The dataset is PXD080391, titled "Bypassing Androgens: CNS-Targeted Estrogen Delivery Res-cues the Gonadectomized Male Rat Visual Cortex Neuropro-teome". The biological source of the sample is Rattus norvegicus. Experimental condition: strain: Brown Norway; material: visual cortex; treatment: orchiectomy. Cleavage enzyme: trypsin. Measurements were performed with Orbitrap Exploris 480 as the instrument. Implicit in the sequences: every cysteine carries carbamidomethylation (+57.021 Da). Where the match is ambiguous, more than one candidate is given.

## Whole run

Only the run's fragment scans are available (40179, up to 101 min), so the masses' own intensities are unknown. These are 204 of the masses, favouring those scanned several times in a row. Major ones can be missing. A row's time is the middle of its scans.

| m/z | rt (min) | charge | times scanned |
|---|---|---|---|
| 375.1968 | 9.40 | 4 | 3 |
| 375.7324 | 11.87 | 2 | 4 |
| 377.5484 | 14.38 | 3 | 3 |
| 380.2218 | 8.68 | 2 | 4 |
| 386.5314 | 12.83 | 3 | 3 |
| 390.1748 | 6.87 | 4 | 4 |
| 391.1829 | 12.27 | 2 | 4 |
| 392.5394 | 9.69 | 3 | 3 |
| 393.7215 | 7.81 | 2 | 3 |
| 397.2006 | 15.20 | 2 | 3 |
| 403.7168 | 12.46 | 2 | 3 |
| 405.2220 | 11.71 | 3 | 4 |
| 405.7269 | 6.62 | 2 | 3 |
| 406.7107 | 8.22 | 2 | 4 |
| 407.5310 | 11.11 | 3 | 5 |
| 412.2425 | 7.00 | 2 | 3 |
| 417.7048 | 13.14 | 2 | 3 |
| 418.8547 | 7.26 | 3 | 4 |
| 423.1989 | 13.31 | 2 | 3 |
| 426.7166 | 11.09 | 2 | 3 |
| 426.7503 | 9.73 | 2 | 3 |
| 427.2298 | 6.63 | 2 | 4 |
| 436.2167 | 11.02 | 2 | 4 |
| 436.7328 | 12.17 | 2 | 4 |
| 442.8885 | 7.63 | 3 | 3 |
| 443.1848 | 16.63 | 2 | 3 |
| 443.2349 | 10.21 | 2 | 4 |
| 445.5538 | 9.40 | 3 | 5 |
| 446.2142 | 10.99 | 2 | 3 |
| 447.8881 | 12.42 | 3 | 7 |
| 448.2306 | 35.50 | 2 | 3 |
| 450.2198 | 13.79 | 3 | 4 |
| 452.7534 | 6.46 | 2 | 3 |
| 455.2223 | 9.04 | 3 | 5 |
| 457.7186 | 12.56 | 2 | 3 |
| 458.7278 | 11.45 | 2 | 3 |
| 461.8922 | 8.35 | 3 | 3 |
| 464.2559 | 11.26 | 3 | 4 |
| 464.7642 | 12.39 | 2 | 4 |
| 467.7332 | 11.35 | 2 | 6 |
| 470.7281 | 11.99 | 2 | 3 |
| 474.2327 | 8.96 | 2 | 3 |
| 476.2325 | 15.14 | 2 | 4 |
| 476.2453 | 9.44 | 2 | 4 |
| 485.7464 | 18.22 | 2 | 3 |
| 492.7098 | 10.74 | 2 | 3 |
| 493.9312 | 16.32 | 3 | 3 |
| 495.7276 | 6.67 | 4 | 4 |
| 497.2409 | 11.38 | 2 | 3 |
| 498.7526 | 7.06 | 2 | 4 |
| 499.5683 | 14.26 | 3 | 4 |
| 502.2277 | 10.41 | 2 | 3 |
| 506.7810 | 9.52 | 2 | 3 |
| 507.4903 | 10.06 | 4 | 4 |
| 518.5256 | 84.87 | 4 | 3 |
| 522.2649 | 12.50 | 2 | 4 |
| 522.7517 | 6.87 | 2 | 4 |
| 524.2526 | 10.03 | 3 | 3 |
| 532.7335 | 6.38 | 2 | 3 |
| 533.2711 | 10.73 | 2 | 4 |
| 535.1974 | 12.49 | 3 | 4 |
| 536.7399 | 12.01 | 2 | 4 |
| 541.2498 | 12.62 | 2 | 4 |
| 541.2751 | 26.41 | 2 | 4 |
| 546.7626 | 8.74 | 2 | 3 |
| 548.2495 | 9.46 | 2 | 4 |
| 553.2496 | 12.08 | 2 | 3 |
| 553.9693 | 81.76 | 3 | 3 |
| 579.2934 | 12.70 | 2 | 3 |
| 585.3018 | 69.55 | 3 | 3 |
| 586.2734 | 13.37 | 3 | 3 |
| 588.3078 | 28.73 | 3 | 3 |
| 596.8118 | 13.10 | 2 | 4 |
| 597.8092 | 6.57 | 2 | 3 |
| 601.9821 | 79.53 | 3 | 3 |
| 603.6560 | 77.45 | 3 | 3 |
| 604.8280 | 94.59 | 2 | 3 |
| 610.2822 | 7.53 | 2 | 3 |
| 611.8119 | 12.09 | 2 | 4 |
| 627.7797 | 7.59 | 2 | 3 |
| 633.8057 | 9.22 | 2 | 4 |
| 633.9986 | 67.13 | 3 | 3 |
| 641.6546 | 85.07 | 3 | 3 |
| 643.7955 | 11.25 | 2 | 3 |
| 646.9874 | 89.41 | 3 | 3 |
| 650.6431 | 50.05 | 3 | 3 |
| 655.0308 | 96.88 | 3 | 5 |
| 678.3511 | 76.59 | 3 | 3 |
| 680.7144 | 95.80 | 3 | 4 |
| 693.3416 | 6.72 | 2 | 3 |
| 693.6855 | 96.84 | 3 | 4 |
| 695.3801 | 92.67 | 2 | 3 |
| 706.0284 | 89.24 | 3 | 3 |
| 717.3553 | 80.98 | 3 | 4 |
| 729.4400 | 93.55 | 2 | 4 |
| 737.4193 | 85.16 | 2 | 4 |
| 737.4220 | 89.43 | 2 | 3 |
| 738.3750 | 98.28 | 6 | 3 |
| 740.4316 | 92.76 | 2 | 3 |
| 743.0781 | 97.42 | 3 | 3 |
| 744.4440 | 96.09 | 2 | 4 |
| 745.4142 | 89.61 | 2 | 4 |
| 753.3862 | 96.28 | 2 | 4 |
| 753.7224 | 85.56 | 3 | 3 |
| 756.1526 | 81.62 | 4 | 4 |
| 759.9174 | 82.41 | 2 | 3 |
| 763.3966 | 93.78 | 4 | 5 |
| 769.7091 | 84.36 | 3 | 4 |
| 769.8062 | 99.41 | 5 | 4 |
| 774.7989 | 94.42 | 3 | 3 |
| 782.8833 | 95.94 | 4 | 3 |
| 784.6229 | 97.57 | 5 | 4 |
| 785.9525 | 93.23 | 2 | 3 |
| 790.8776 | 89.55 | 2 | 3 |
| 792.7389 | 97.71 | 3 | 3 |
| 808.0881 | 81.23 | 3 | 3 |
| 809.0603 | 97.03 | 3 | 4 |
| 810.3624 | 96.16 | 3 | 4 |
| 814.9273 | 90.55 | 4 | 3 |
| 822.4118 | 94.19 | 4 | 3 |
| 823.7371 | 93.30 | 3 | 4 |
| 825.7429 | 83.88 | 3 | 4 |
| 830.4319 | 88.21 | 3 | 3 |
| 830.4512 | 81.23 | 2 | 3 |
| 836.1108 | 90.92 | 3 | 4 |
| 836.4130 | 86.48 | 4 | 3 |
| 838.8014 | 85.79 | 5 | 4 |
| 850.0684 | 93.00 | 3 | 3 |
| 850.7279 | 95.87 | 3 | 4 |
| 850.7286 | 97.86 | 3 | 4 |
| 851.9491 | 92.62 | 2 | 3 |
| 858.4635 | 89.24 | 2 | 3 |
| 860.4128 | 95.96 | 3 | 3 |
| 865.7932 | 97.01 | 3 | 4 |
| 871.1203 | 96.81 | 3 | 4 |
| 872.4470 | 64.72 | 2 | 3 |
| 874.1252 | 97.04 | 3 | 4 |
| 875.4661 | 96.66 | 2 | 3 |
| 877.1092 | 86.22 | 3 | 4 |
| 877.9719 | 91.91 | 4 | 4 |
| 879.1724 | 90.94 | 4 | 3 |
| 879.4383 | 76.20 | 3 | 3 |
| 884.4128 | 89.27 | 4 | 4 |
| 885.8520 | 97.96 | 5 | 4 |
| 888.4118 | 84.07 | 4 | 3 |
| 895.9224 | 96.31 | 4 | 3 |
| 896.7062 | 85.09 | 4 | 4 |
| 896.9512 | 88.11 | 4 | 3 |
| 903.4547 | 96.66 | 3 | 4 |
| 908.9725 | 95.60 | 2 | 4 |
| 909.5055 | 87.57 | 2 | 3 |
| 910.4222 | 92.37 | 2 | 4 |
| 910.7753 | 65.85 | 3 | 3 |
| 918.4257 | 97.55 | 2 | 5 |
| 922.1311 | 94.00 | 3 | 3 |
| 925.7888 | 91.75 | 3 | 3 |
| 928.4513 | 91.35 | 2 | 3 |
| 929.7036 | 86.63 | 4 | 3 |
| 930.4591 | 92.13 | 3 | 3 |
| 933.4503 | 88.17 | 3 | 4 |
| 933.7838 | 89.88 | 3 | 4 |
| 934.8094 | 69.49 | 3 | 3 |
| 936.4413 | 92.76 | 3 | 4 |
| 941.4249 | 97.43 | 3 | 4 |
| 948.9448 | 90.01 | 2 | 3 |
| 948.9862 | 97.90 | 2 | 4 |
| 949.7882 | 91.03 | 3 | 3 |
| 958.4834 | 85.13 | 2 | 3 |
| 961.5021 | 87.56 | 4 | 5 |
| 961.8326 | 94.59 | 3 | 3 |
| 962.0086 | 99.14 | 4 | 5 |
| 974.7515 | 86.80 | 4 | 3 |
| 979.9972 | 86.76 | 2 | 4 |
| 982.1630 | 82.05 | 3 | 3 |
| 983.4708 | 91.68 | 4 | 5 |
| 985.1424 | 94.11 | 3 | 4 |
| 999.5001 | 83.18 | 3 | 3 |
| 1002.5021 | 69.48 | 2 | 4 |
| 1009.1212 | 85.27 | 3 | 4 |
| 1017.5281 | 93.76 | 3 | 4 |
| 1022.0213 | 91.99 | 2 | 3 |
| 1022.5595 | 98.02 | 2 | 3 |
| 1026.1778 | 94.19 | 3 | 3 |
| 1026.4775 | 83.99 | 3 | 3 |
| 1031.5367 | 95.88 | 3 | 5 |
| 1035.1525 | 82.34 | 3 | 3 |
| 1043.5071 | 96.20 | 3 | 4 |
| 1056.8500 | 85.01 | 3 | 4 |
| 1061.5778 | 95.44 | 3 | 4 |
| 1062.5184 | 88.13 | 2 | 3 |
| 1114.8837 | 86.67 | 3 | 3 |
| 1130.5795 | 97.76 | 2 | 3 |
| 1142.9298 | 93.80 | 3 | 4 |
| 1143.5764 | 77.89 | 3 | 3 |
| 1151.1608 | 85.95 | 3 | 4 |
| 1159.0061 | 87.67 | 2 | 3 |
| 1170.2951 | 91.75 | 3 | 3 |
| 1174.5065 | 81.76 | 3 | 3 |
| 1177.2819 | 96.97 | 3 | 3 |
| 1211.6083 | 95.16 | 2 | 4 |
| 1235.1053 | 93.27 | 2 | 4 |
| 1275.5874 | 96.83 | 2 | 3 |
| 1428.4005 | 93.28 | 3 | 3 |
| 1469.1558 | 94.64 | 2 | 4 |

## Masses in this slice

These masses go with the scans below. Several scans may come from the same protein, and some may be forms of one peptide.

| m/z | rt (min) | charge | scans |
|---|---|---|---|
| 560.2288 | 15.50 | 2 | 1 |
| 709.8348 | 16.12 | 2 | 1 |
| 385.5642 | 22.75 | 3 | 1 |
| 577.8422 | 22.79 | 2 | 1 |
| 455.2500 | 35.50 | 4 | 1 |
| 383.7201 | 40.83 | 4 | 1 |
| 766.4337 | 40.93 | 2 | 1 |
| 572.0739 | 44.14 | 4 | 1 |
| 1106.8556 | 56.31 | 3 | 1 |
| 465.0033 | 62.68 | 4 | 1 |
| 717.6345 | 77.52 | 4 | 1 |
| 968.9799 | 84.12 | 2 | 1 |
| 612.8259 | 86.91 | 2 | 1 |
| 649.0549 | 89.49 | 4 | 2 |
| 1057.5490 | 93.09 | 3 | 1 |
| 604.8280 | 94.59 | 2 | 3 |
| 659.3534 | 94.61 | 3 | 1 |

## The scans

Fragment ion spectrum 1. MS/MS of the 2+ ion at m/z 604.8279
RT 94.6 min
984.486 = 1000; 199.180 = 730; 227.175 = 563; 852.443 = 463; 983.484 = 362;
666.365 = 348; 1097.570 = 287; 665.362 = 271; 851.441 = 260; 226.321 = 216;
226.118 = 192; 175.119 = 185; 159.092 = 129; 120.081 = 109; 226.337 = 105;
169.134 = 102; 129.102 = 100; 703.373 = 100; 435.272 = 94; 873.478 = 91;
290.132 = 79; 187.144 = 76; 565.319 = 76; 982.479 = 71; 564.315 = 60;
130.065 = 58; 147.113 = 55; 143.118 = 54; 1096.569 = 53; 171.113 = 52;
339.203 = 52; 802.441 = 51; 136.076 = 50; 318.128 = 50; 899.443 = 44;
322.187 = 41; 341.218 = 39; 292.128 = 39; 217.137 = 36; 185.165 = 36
Fragment matches:
175.119,y1 +R
322.187,y2 +F
435.272,y3 +L
564.315,y4 +E
665.362,y5 +T
851.441,y6 +W
982.479,y7 +M
227.175,b2 +IL
199.180,a2
120.081,F immonium
159.092,W immonium
Putative IDs:
1. ILMWTELFR, probability 99%
Protein: NADH dehydrogenase [ubiquinone] iron-sulfur protein 8, mitochondrial (Ndufs8, A0A8I6AL00)

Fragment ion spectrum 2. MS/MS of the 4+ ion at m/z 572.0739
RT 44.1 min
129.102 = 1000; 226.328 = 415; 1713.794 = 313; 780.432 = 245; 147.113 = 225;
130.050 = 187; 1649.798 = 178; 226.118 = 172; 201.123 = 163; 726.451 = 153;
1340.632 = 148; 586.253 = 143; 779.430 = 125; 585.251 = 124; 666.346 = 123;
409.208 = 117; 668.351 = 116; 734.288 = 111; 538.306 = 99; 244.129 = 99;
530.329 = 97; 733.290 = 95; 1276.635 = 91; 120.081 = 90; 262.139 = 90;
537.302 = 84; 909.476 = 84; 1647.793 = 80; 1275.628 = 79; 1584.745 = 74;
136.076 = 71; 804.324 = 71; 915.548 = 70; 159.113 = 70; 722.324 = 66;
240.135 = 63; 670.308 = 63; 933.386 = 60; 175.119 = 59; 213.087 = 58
Fragment matches:
175.119,y1 +R
530.329,y4 +IIE
726.451,y6 +PV
780.432,b13++
201.123,a2
Putative IDs:
1. EVQQIRDQHPSKIPVIIER, probability 60%
2. none of these, probability 40%
Protein: Microtubule-associated protein 1 light chain 3 alpha (Map1lc3a, Q6XVN8), if the peptide is right

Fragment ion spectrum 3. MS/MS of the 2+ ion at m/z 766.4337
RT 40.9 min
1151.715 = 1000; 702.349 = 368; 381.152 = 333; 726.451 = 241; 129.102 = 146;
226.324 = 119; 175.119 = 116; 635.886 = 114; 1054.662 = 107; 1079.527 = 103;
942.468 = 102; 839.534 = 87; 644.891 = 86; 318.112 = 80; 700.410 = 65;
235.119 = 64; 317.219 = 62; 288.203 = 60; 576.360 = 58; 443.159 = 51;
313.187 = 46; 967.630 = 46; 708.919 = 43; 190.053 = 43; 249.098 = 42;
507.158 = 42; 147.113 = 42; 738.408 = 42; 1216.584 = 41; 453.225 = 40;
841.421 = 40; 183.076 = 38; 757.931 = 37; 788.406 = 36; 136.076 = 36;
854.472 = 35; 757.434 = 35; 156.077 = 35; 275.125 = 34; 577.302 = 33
Fragment matches:
175.119,y1 +R
726.451,y6
839.534,y7 +I
967.630,y8 +K
1054.662,y9 +S
1151.715,y10 +P
576.360,y10++
644.891,y11++ +H
708.919,y12++ +Q
381.152,b3 +DQH
635.886,y11-H2O++
700.410,y12-NH3++
788.406,b7-H2O
757.434,parent-H2O++
235.119,int(HP)
313.187,int(PSK)
757.931,parent-H2O++ M+1
Putative IDs:
1. DQHPSKIPVIIER, probability 98%
Protein: Microtubule-associated protein 1 light chain 3 alpha (Map1lc3a, Q6XVN8)

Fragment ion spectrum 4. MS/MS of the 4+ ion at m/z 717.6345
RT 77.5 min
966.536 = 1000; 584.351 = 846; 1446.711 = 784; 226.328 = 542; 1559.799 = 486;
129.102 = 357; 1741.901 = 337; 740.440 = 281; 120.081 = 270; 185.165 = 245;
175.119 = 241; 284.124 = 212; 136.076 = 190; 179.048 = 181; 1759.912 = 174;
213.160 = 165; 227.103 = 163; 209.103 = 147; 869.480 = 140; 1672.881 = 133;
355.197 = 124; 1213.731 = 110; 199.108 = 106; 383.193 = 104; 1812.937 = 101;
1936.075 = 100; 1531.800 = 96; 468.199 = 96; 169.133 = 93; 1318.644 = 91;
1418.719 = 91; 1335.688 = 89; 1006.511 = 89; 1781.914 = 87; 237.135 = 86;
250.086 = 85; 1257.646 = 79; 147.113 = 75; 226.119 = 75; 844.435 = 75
Fragment matches:
175.119,y1 +R
584.351,y5
740.440,y7 +GV
869.480,y8 +E
966.536,y9 +P
1006.511,b9
1318.644,b13
1446.711,b14 +Q
1559.799,b15 +L
1672.881,b16 +L
1759.912,b17 +S
1741.901,b17-H2O
1812.937,b18-H2O
1418.719,a14
1531.800,a15
199.108,int(PE-CO)
227.103,int(PE)
237.135,int(VH)
284.124,int(PEG)
383.193,int(PEGV)
120.081,F immonium
Putative IDs:
1. DLTHFGVVHGPSAQLLSAAPEGVPLAQR, probability 90%
Protein: WD repeat domain 54 (Wdr54, D3ZX63)

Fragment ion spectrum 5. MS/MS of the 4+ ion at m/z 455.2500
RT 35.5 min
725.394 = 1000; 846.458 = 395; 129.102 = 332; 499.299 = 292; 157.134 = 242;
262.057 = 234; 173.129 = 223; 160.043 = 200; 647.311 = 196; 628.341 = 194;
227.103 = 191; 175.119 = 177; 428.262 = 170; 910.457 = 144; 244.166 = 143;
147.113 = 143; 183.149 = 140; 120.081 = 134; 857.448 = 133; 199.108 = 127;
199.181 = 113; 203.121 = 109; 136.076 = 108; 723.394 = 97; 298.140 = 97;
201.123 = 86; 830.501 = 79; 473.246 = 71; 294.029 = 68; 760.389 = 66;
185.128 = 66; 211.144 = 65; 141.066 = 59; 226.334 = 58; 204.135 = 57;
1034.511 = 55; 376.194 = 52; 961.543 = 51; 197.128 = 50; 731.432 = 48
Fragment matches:
175.119,y1 +R
376.194,y3 +SN
473.246,y4 +P
647.311,y6 +SS
760.389,y7 +L
857.448,y8 +P
961.543,b8
203.121,a2
Putative IDs:
1. MVQRPVIHPLSSPSNR, probability 90%
Protein: Opposite strand transcription unit to Stag3 (Castor2, A6J0K8)

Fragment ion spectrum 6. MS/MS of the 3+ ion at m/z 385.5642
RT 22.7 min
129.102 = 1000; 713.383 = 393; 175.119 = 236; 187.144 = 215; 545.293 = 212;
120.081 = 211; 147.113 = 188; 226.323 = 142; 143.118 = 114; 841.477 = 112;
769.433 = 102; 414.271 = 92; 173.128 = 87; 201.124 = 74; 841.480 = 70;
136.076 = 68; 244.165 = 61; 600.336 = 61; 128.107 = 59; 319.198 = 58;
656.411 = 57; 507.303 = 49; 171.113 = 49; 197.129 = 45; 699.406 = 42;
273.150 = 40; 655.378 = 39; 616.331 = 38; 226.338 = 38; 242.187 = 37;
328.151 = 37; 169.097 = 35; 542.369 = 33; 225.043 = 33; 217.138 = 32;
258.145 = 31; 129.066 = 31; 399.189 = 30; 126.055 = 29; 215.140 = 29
Fragment matches:
147.113,y1 +K
319.198,y3 +TA
545.293,y5 +PE
273.150,y5++
616.331,y6 +A
713.383,y7 +P
841.477,y8 +K
201.124,b2 +VT
129.102,y1-H2O
173.128,a2
328.151,int(PET)
399.189,int(APET)
Putative IDs:
1. VTIKPAPETAK, probability 99%
Protein: Complement C3 (C3, P01026)

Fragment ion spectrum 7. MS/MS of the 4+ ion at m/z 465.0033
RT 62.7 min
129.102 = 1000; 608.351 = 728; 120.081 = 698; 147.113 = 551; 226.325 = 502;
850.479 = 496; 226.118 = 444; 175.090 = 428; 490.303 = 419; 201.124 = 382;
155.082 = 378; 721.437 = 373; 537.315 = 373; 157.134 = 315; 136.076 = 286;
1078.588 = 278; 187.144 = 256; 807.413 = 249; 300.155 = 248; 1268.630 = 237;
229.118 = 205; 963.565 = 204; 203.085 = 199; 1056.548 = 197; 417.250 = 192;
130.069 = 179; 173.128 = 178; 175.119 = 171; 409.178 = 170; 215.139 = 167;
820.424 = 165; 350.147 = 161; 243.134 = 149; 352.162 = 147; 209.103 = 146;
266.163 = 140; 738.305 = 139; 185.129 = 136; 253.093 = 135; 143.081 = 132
Fragment matches:
147.113,y1 +K
820.424,y7
1056.548,y9 +HV
1268.630,y11 +PD
490.303,b4
129.102,y1-H2O
120.081,F immonium
Putative IDs:
1. TKFLVPDHVNMSELVK, probability 90%
Protein: Microtubule-associated protein 1 light chain 3 alpha (Map1lc3a, Q6XVN8)

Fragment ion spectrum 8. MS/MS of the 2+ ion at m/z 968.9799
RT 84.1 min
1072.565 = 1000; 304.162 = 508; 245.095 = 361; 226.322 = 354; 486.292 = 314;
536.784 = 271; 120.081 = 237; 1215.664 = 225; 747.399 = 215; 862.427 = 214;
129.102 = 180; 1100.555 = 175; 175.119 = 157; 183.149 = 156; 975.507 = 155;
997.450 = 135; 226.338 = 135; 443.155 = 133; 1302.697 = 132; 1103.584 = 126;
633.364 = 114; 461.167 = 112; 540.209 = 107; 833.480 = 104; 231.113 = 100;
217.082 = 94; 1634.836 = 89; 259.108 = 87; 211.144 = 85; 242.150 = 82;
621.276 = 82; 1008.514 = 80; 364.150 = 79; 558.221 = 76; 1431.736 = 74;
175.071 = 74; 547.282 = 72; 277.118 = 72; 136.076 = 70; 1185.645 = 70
Fragment matches:
486.292,y4
633.364,y5 +F
833.480,y7 +SL
1215.664,y11
1302.697,y12 +S
1431.736,y13 +E
129.102,y1-H2O
120.081,F immonium
Putative IDs:
1. AASEFESPEGVSLFPELK, probability 90%
Protein: Calsyntenin-1 (Clstn1, Q6Q0N0)

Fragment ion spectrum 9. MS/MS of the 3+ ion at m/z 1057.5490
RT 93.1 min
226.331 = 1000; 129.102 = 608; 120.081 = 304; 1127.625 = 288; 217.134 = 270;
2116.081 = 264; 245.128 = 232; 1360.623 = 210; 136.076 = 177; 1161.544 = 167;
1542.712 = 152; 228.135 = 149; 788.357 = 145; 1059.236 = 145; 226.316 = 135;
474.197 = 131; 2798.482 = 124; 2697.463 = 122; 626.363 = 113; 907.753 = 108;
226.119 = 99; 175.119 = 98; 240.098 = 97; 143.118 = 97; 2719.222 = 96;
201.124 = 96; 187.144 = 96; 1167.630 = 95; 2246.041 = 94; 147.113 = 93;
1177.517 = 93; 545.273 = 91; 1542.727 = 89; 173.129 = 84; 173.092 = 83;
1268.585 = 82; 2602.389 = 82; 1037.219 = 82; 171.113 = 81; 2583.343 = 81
Fragment matches:
175.119,y1 +R
626.363,y6
1127.625,y10
171.113,b2 +GL
228.135,b3 +G
143.118,a2
120.081,F immonium
136.076,Y immonium
Putative IDs:
1. GLGM(ox)TLSYLFREPATINYPFEKGPLSPR, probability 60%
2. none of these, probability 40%
Protein: NADH dehydrogenase [ubiquinone] iron-sulfur protein 8, mitochondrial (Ndufs8, A0A8I6AL00), if the peptide is right

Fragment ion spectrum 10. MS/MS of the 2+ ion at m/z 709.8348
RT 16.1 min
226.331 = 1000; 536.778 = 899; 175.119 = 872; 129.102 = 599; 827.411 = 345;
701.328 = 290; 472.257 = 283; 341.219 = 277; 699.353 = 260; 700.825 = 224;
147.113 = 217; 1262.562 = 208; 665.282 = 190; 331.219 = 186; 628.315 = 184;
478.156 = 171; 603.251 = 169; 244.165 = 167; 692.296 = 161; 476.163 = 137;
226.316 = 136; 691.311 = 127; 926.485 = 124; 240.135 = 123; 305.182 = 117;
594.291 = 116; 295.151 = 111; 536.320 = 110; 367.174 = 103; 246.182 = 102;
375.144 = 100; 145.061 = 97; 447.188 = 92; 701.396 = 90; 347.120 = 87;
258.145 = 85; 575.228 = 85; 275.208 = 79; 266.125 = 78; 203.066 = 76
Fragment matches:
175.119,y1 +R
331.219,y2 +R
472.257,y8++
536.778,y9++ +E
594.291,y10++ +D
145.061,b2 +SG
347.120,b4 +SD
476.163,b5 +E
575.228,b6 +V
628.315,y5-NH3
699.353,y6-NH3
827.411,y7-NH3
926.485,y8-NH3
700.825,parent-H2O++
701.328,parent-NH3++
203.066,int(SD)
Putative IDs:
1. SGSDEVQAGQERR, probability 99%
Protein: Complement C3 (C3, P01026)

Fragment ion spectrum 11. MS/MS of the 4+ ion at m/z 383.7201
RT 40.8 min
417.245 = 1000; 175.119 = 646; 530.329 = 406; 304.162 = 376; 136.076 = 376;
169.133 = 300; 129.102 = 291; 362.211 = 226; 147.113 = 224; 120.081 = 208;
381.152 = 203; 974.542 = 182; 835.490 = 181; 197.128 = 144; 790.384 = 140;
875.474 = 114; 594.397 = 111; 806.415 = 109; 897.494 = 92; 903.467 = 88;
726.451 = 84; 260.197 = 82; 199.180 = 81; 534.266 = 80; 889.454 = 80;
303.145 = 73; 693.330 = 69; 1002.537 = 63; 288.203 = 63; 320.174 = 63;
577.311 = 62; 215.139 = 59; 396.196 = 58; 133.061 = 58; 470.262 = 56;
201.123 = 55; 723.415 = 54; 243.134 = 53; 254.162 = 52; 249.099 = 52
The same neutral mass as scan 3, at another charge and at about the same time. Recurring here: scan 3's b3, y1 and y6.
Fragment matches:
175.119,y1 +R
304.162,y2 +E
417.245,y3 +I
530.329,y4 +I
726.451,y6 +PV
381.152,b3 +DQH
693.330,b6 +PSK
806.415,b7 +I
903.467,b8 +P
1002.537,b9 +V
875.474,a8
974.542,a9
169.133,int(PV-CO)
197.128,int(PV)
215.139,int(IE-CO)
243.134,int(IE)
Putative IDs:
1. DQHPSKIPVIIER, probability 99%
Protein: Microtubule-associated protein 1 light chain 3 alpha (Map1lc3a, Q6XVN8)

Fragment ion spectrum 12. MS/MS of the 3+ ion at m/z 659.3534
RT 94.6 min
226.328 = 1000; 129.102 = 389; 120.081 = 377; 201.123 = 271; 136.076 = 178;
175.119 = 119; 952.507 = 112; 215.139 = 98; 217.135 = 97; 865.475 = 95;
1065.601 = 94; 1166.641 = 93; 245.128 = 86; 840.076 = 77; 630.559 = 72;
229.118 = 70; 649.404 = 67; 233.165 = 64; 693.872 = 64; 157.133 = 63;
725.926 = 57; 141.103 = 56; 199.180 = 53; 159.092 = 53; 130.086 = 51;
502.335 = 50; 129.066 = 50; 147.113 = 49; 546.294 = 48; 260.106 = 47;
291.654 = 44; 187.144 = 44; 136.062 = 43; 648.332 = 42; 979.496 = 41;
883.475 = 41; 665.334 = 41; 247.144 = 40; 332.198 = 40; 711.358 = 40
Fragment matches:
175.119,y1 +R
502.335,y4 +TIL
649.404,y5 +F
865.475,y7 +SE
952.507,y8 +S
1065.601,y9 +L
1166.641,y10 +T
229.118,b2 +DL
693.872,y12-H2O++
201.123,a2
120.081,F immonium
Putative IDs:
1. DLPFVTHTLSSEFTILR, probability 99%
Protein: Opposite strand transcription unit to Stag3 (Castor2, A6J0K8)

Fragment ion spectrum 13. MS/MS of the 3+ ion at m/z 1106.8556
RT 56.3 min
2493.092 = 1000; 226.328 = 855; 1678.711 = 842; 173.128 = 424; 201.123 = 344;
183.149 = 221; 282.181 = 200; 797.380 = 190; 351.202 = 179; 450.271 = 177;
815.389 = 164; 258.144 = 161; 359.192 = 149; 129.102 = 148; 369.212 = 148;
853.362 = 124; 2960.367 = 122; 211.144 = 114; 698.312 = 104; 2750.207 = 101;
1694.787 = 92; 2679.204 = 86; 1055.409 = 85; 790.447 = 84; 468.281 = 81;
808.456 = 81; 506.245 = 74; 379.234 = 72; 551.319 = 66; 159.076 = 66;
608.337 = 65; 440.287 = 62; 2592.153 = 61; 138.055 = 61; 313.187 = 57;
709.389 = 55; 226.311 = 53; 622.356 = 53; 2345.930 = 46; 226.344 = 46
Fragment matches:
506.245,y4
853.362,y7 +SME
1055.409,y9 +SD
1678.711,y15
2493.092,y24
2592.153,y25 +V
2679.204,y26 +S
2750.207,y27 +A
2960.367,y29 +PI
201.123,b2 +TV
258.144,b3 +G
359.192,b4 +T
129.102,y1-H2O
551.319,b6-H2O
622.356,b7-H2O
709.389,b8-H2O
808.456,b9-H2O
173.128,a2
159.076,int(GT)
183.149,int(PI-CO)
211.144,int(PI)
282.181,int(PIA)
351.202,int(VPGP)
369.212,int(GTPI)
468.281,int(PIASV)
Putative IDs:
1. TVGTPIASVPGSTNTGTVPGPEKDSDSMETEEK, probability 90%
Protein: 26S proteasome non-ATPase regulatory subunit 1 (Psmd1, O88761)

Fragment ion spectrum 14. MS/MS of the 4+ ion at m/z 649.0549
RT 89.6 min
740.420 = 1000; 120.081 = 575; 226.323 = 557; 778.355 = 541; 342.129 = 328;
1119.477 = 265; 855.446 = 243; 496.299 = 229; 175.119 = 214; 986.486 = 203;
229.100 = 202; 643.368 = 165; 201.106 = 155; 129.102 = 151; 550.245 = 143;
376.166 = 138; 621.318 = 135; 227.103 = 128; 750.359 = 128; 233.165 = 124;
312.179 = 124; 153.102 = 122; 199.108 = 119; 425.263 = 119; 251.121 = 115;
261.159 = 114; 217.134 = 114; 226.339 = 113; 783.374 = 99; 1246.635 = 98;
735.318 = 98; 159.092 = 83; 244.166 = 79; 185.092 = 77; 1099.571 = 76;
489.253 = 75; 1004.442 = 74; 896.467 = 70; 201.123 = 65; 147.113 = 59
Fragment matches:
175.119,y1 +R
312.179,y2 +H
425.263,y3 +I
496.299,y4 +A
643.368,y5 +F
740.420,y6 +P
855.446,y7 +D
986.486,y8 +M
1099.571,y9 +L
1246.635,y10 +F
550.245,b4
778.355,b6 +VE
1004.442,b8 +PE
1119.477,b9 +D
251.121,a2
750.359,a6
199.108,int(EP-CO)
201.106,int(PM-CO)
227.103,int(EP)
229.100,int(PM)
233.165,int(FL-CO)
261.159,int(FL)
342.129,int(PED)
376.166,int(PMF)
489.253,int(PMFL)
735.318,int(PMFLMD)
120.081,F immonium
Putative IDs:
1. FMRDVEPEDPMFLMDPFAIHR, probability 99%
Protein: Myeloid leukemia factor 2 (Mlf2, A0ABK0LWT5)

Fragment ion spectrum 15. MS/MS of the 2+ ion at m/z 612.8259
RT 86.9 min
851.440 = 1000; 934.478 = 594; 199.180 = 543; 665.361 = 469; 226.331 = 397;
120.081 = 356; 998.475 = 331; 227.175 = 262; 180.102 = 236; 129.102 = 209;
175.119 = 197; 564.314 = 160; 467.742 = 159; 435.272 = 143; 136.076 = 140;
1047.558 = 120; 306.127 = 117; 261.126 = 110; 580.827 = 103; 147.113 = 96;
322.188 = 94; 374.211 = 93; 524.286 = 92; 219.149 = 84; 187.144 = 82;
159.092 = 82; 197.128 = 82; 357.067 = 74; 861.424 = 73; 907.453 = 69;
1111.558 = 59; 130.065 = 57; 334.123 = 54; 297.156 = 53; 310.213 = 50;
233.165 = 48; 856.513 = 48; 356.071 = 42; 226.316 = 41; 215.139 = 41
Against scan 1, this peptide measures about 16.00 Da heavier. The peaks in common include scan 1's b2, y1, y2, y3, y4, y5 and y6. Shifted by that mass: that scan's y7 to 998.475.
Fragment matches:
175.119,y1 +R
322.188,y2 +F
435.272,y3 +L
564.314,y4 +E
665.361,y5 +T
851.440,y6 +W
998.475,y7 +M(ox)
1111.558,y8 +L
227.175,b2 +IL
374.211,b3 +M(ox)
934.478,y7-CH4SO
1047.558,y8-CH4SO
310.213,b3-CH4SO
199.180,a2
580.827,parent-CH4SO++
261.126,int(LM(ox))
306.127,int(M(ox)W-CO)
334.123,int(M(ox)W)
120.081,F immonium
159.092,W immonium
Putative IDs:
1. ILM(ox)WTELFR, probability 99%
Protein: NADH dehydrogenase [ubiquinone] iron-sulfur protein 8, mitochondrial (Ndufs8, A0A8I6AL00)

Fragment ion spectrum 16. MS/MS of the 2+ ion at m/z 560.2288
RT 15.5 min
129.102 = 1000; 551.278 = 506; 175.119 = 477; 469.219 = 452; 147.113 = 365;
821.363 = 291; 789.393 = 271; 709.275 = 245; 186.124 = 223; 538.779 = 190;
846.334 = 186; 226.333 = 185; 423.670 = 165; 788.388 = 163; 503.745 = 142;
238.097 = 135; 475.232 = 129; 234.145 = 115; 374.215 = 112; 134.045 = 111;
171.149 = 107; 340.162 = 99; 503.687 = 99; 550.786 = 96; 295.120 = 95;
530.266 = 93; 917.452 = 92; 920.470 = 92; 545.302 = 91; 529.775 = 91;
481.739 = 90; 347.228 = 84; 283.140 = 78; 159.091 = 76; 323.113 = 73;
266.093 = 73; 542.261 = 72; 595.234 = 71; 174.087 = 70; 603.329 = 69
Fragment matches:
175.119,y1 +R
595.234,y4 +EMC
709.275,y5 +N
846.334,y6 +H
423.670,y6++
503.687,y7++ +C
Putative IDs:
1. LCHNEMCR, probability 99%
Protein: Complement C3 (C3, P01026)

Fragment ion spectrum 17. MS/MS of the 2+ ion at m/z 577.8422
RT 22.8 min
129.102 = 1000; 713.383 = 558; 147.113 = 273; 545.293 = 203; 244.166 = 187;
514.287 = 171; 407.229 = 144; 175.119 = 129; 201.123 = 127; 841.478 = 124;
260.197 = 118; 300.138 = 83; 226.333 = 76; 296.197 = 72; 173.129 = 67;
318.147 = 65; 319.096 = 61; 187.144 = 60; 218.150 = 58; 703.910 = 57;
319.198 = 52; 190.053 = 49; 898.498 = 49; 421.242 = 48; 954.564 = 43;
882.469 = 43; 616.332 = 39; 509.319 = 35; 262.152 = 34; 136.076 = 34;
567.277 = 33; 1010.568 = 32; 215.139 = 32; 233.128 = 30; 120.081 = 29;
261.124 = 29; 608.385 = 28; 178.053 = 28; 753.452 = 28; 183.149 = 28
Same neutral mass as scan 6, at another charge and at about the same time. Shared peaks include that scan's b2, y1, y3, y5, y6, y7 and y8.
Fragment matches:
147.113,y1 +K
218.150,y2 +A
319.198,y3 +T
545.293,y5 +PE
616.332,y6 +A
713.383,y7 +P
841.478,y8 +K
421.242,y8++
954.564,y9 +I
201.123,b2 +VT
129.102,y1-H2O
296.197,b3-H2O
173.129,a2
567.277,int(PAPETA)
Putative IDs:
1. VTIKPAPETAK, probability 99%
Protein: Complement C3 (C3, P01026)

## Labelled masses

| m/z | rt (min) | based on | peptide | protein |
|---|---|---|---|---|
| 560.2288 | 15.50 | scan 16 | LCHNEMCR | C3 |
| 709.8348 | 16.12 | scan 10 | SGSDEVQAGQERR | C3 |
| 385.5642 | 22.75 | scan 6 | VTIKPAPETAK | C3 |
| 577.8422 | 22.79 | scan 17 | VTIKPAPETAK | C3 |
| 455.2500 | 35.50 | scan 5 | MVQRPVIHPLSSPSNR | Castor2 |
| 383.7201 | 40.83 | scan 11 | DQHPSKIPVIIER | Map1lc3a |
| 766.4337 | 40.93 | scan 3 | DQHPSKIPVIIER | Map1lc3a |
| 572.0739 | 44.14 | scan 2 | EVQQIRDQHPSKIPVIIER (uncertain) | Map1lc3a, if the peptide is right |
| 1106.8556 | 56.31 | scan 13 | TVGTPIASVPGSTNTGTVPGPEKDSDSMETEEK | Psmd1 |
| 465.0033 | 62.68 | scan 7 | TKFLVPDHVNMSELVK | Map1lc3a |
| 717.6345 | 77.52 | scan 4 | DLTHFGVVHGPSAQLLSAAPEGVPLAQR | Wdr54 |
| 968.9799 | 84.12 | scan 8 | AASEFESPEGVSLFPELK | Clstn1 |
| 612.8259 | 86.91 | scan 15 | ILM(ox)WTELFR | Ndufs8 |
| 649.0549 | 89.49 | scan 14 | FMRDVEPEDPMFLMDPFAIHR | Mlf2 |
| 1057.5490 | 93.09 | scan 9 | GLGM(ox)TLSYLFREPATINYPFEKGPLSPR (uncertain) | Ndufs8, if the peptide is right |
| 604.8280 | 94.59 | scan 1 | ILMWTELFR | Ndufs8 |
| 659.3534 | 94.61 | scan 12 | DLPFVTHTLSSEFTILR | Castor2 |

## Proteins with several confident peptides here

- Scans 3, 7 and 11: 2 peptides of Microtubule-associated protein 1 light chain 3 alpha (Map1lc3a, Q6XVN8). These scans cover residues 25-37 and 50-65 of its 121 residues. Scan 2 may belong here too.
- Scans 5 and 12: 2 peptides of Opposite strand transcription unit to Stag3 (Castor2, A6J0K8). These scans cover residues 131-147 and 170-185 of its 329 residues.
- Scans 6, 10, 16 and 17: 3 peptides of Complement C3 (C3, P01026). These scans cover residues 1365-1375, 1505-1512 and 1571-1583 of its 1663 residues.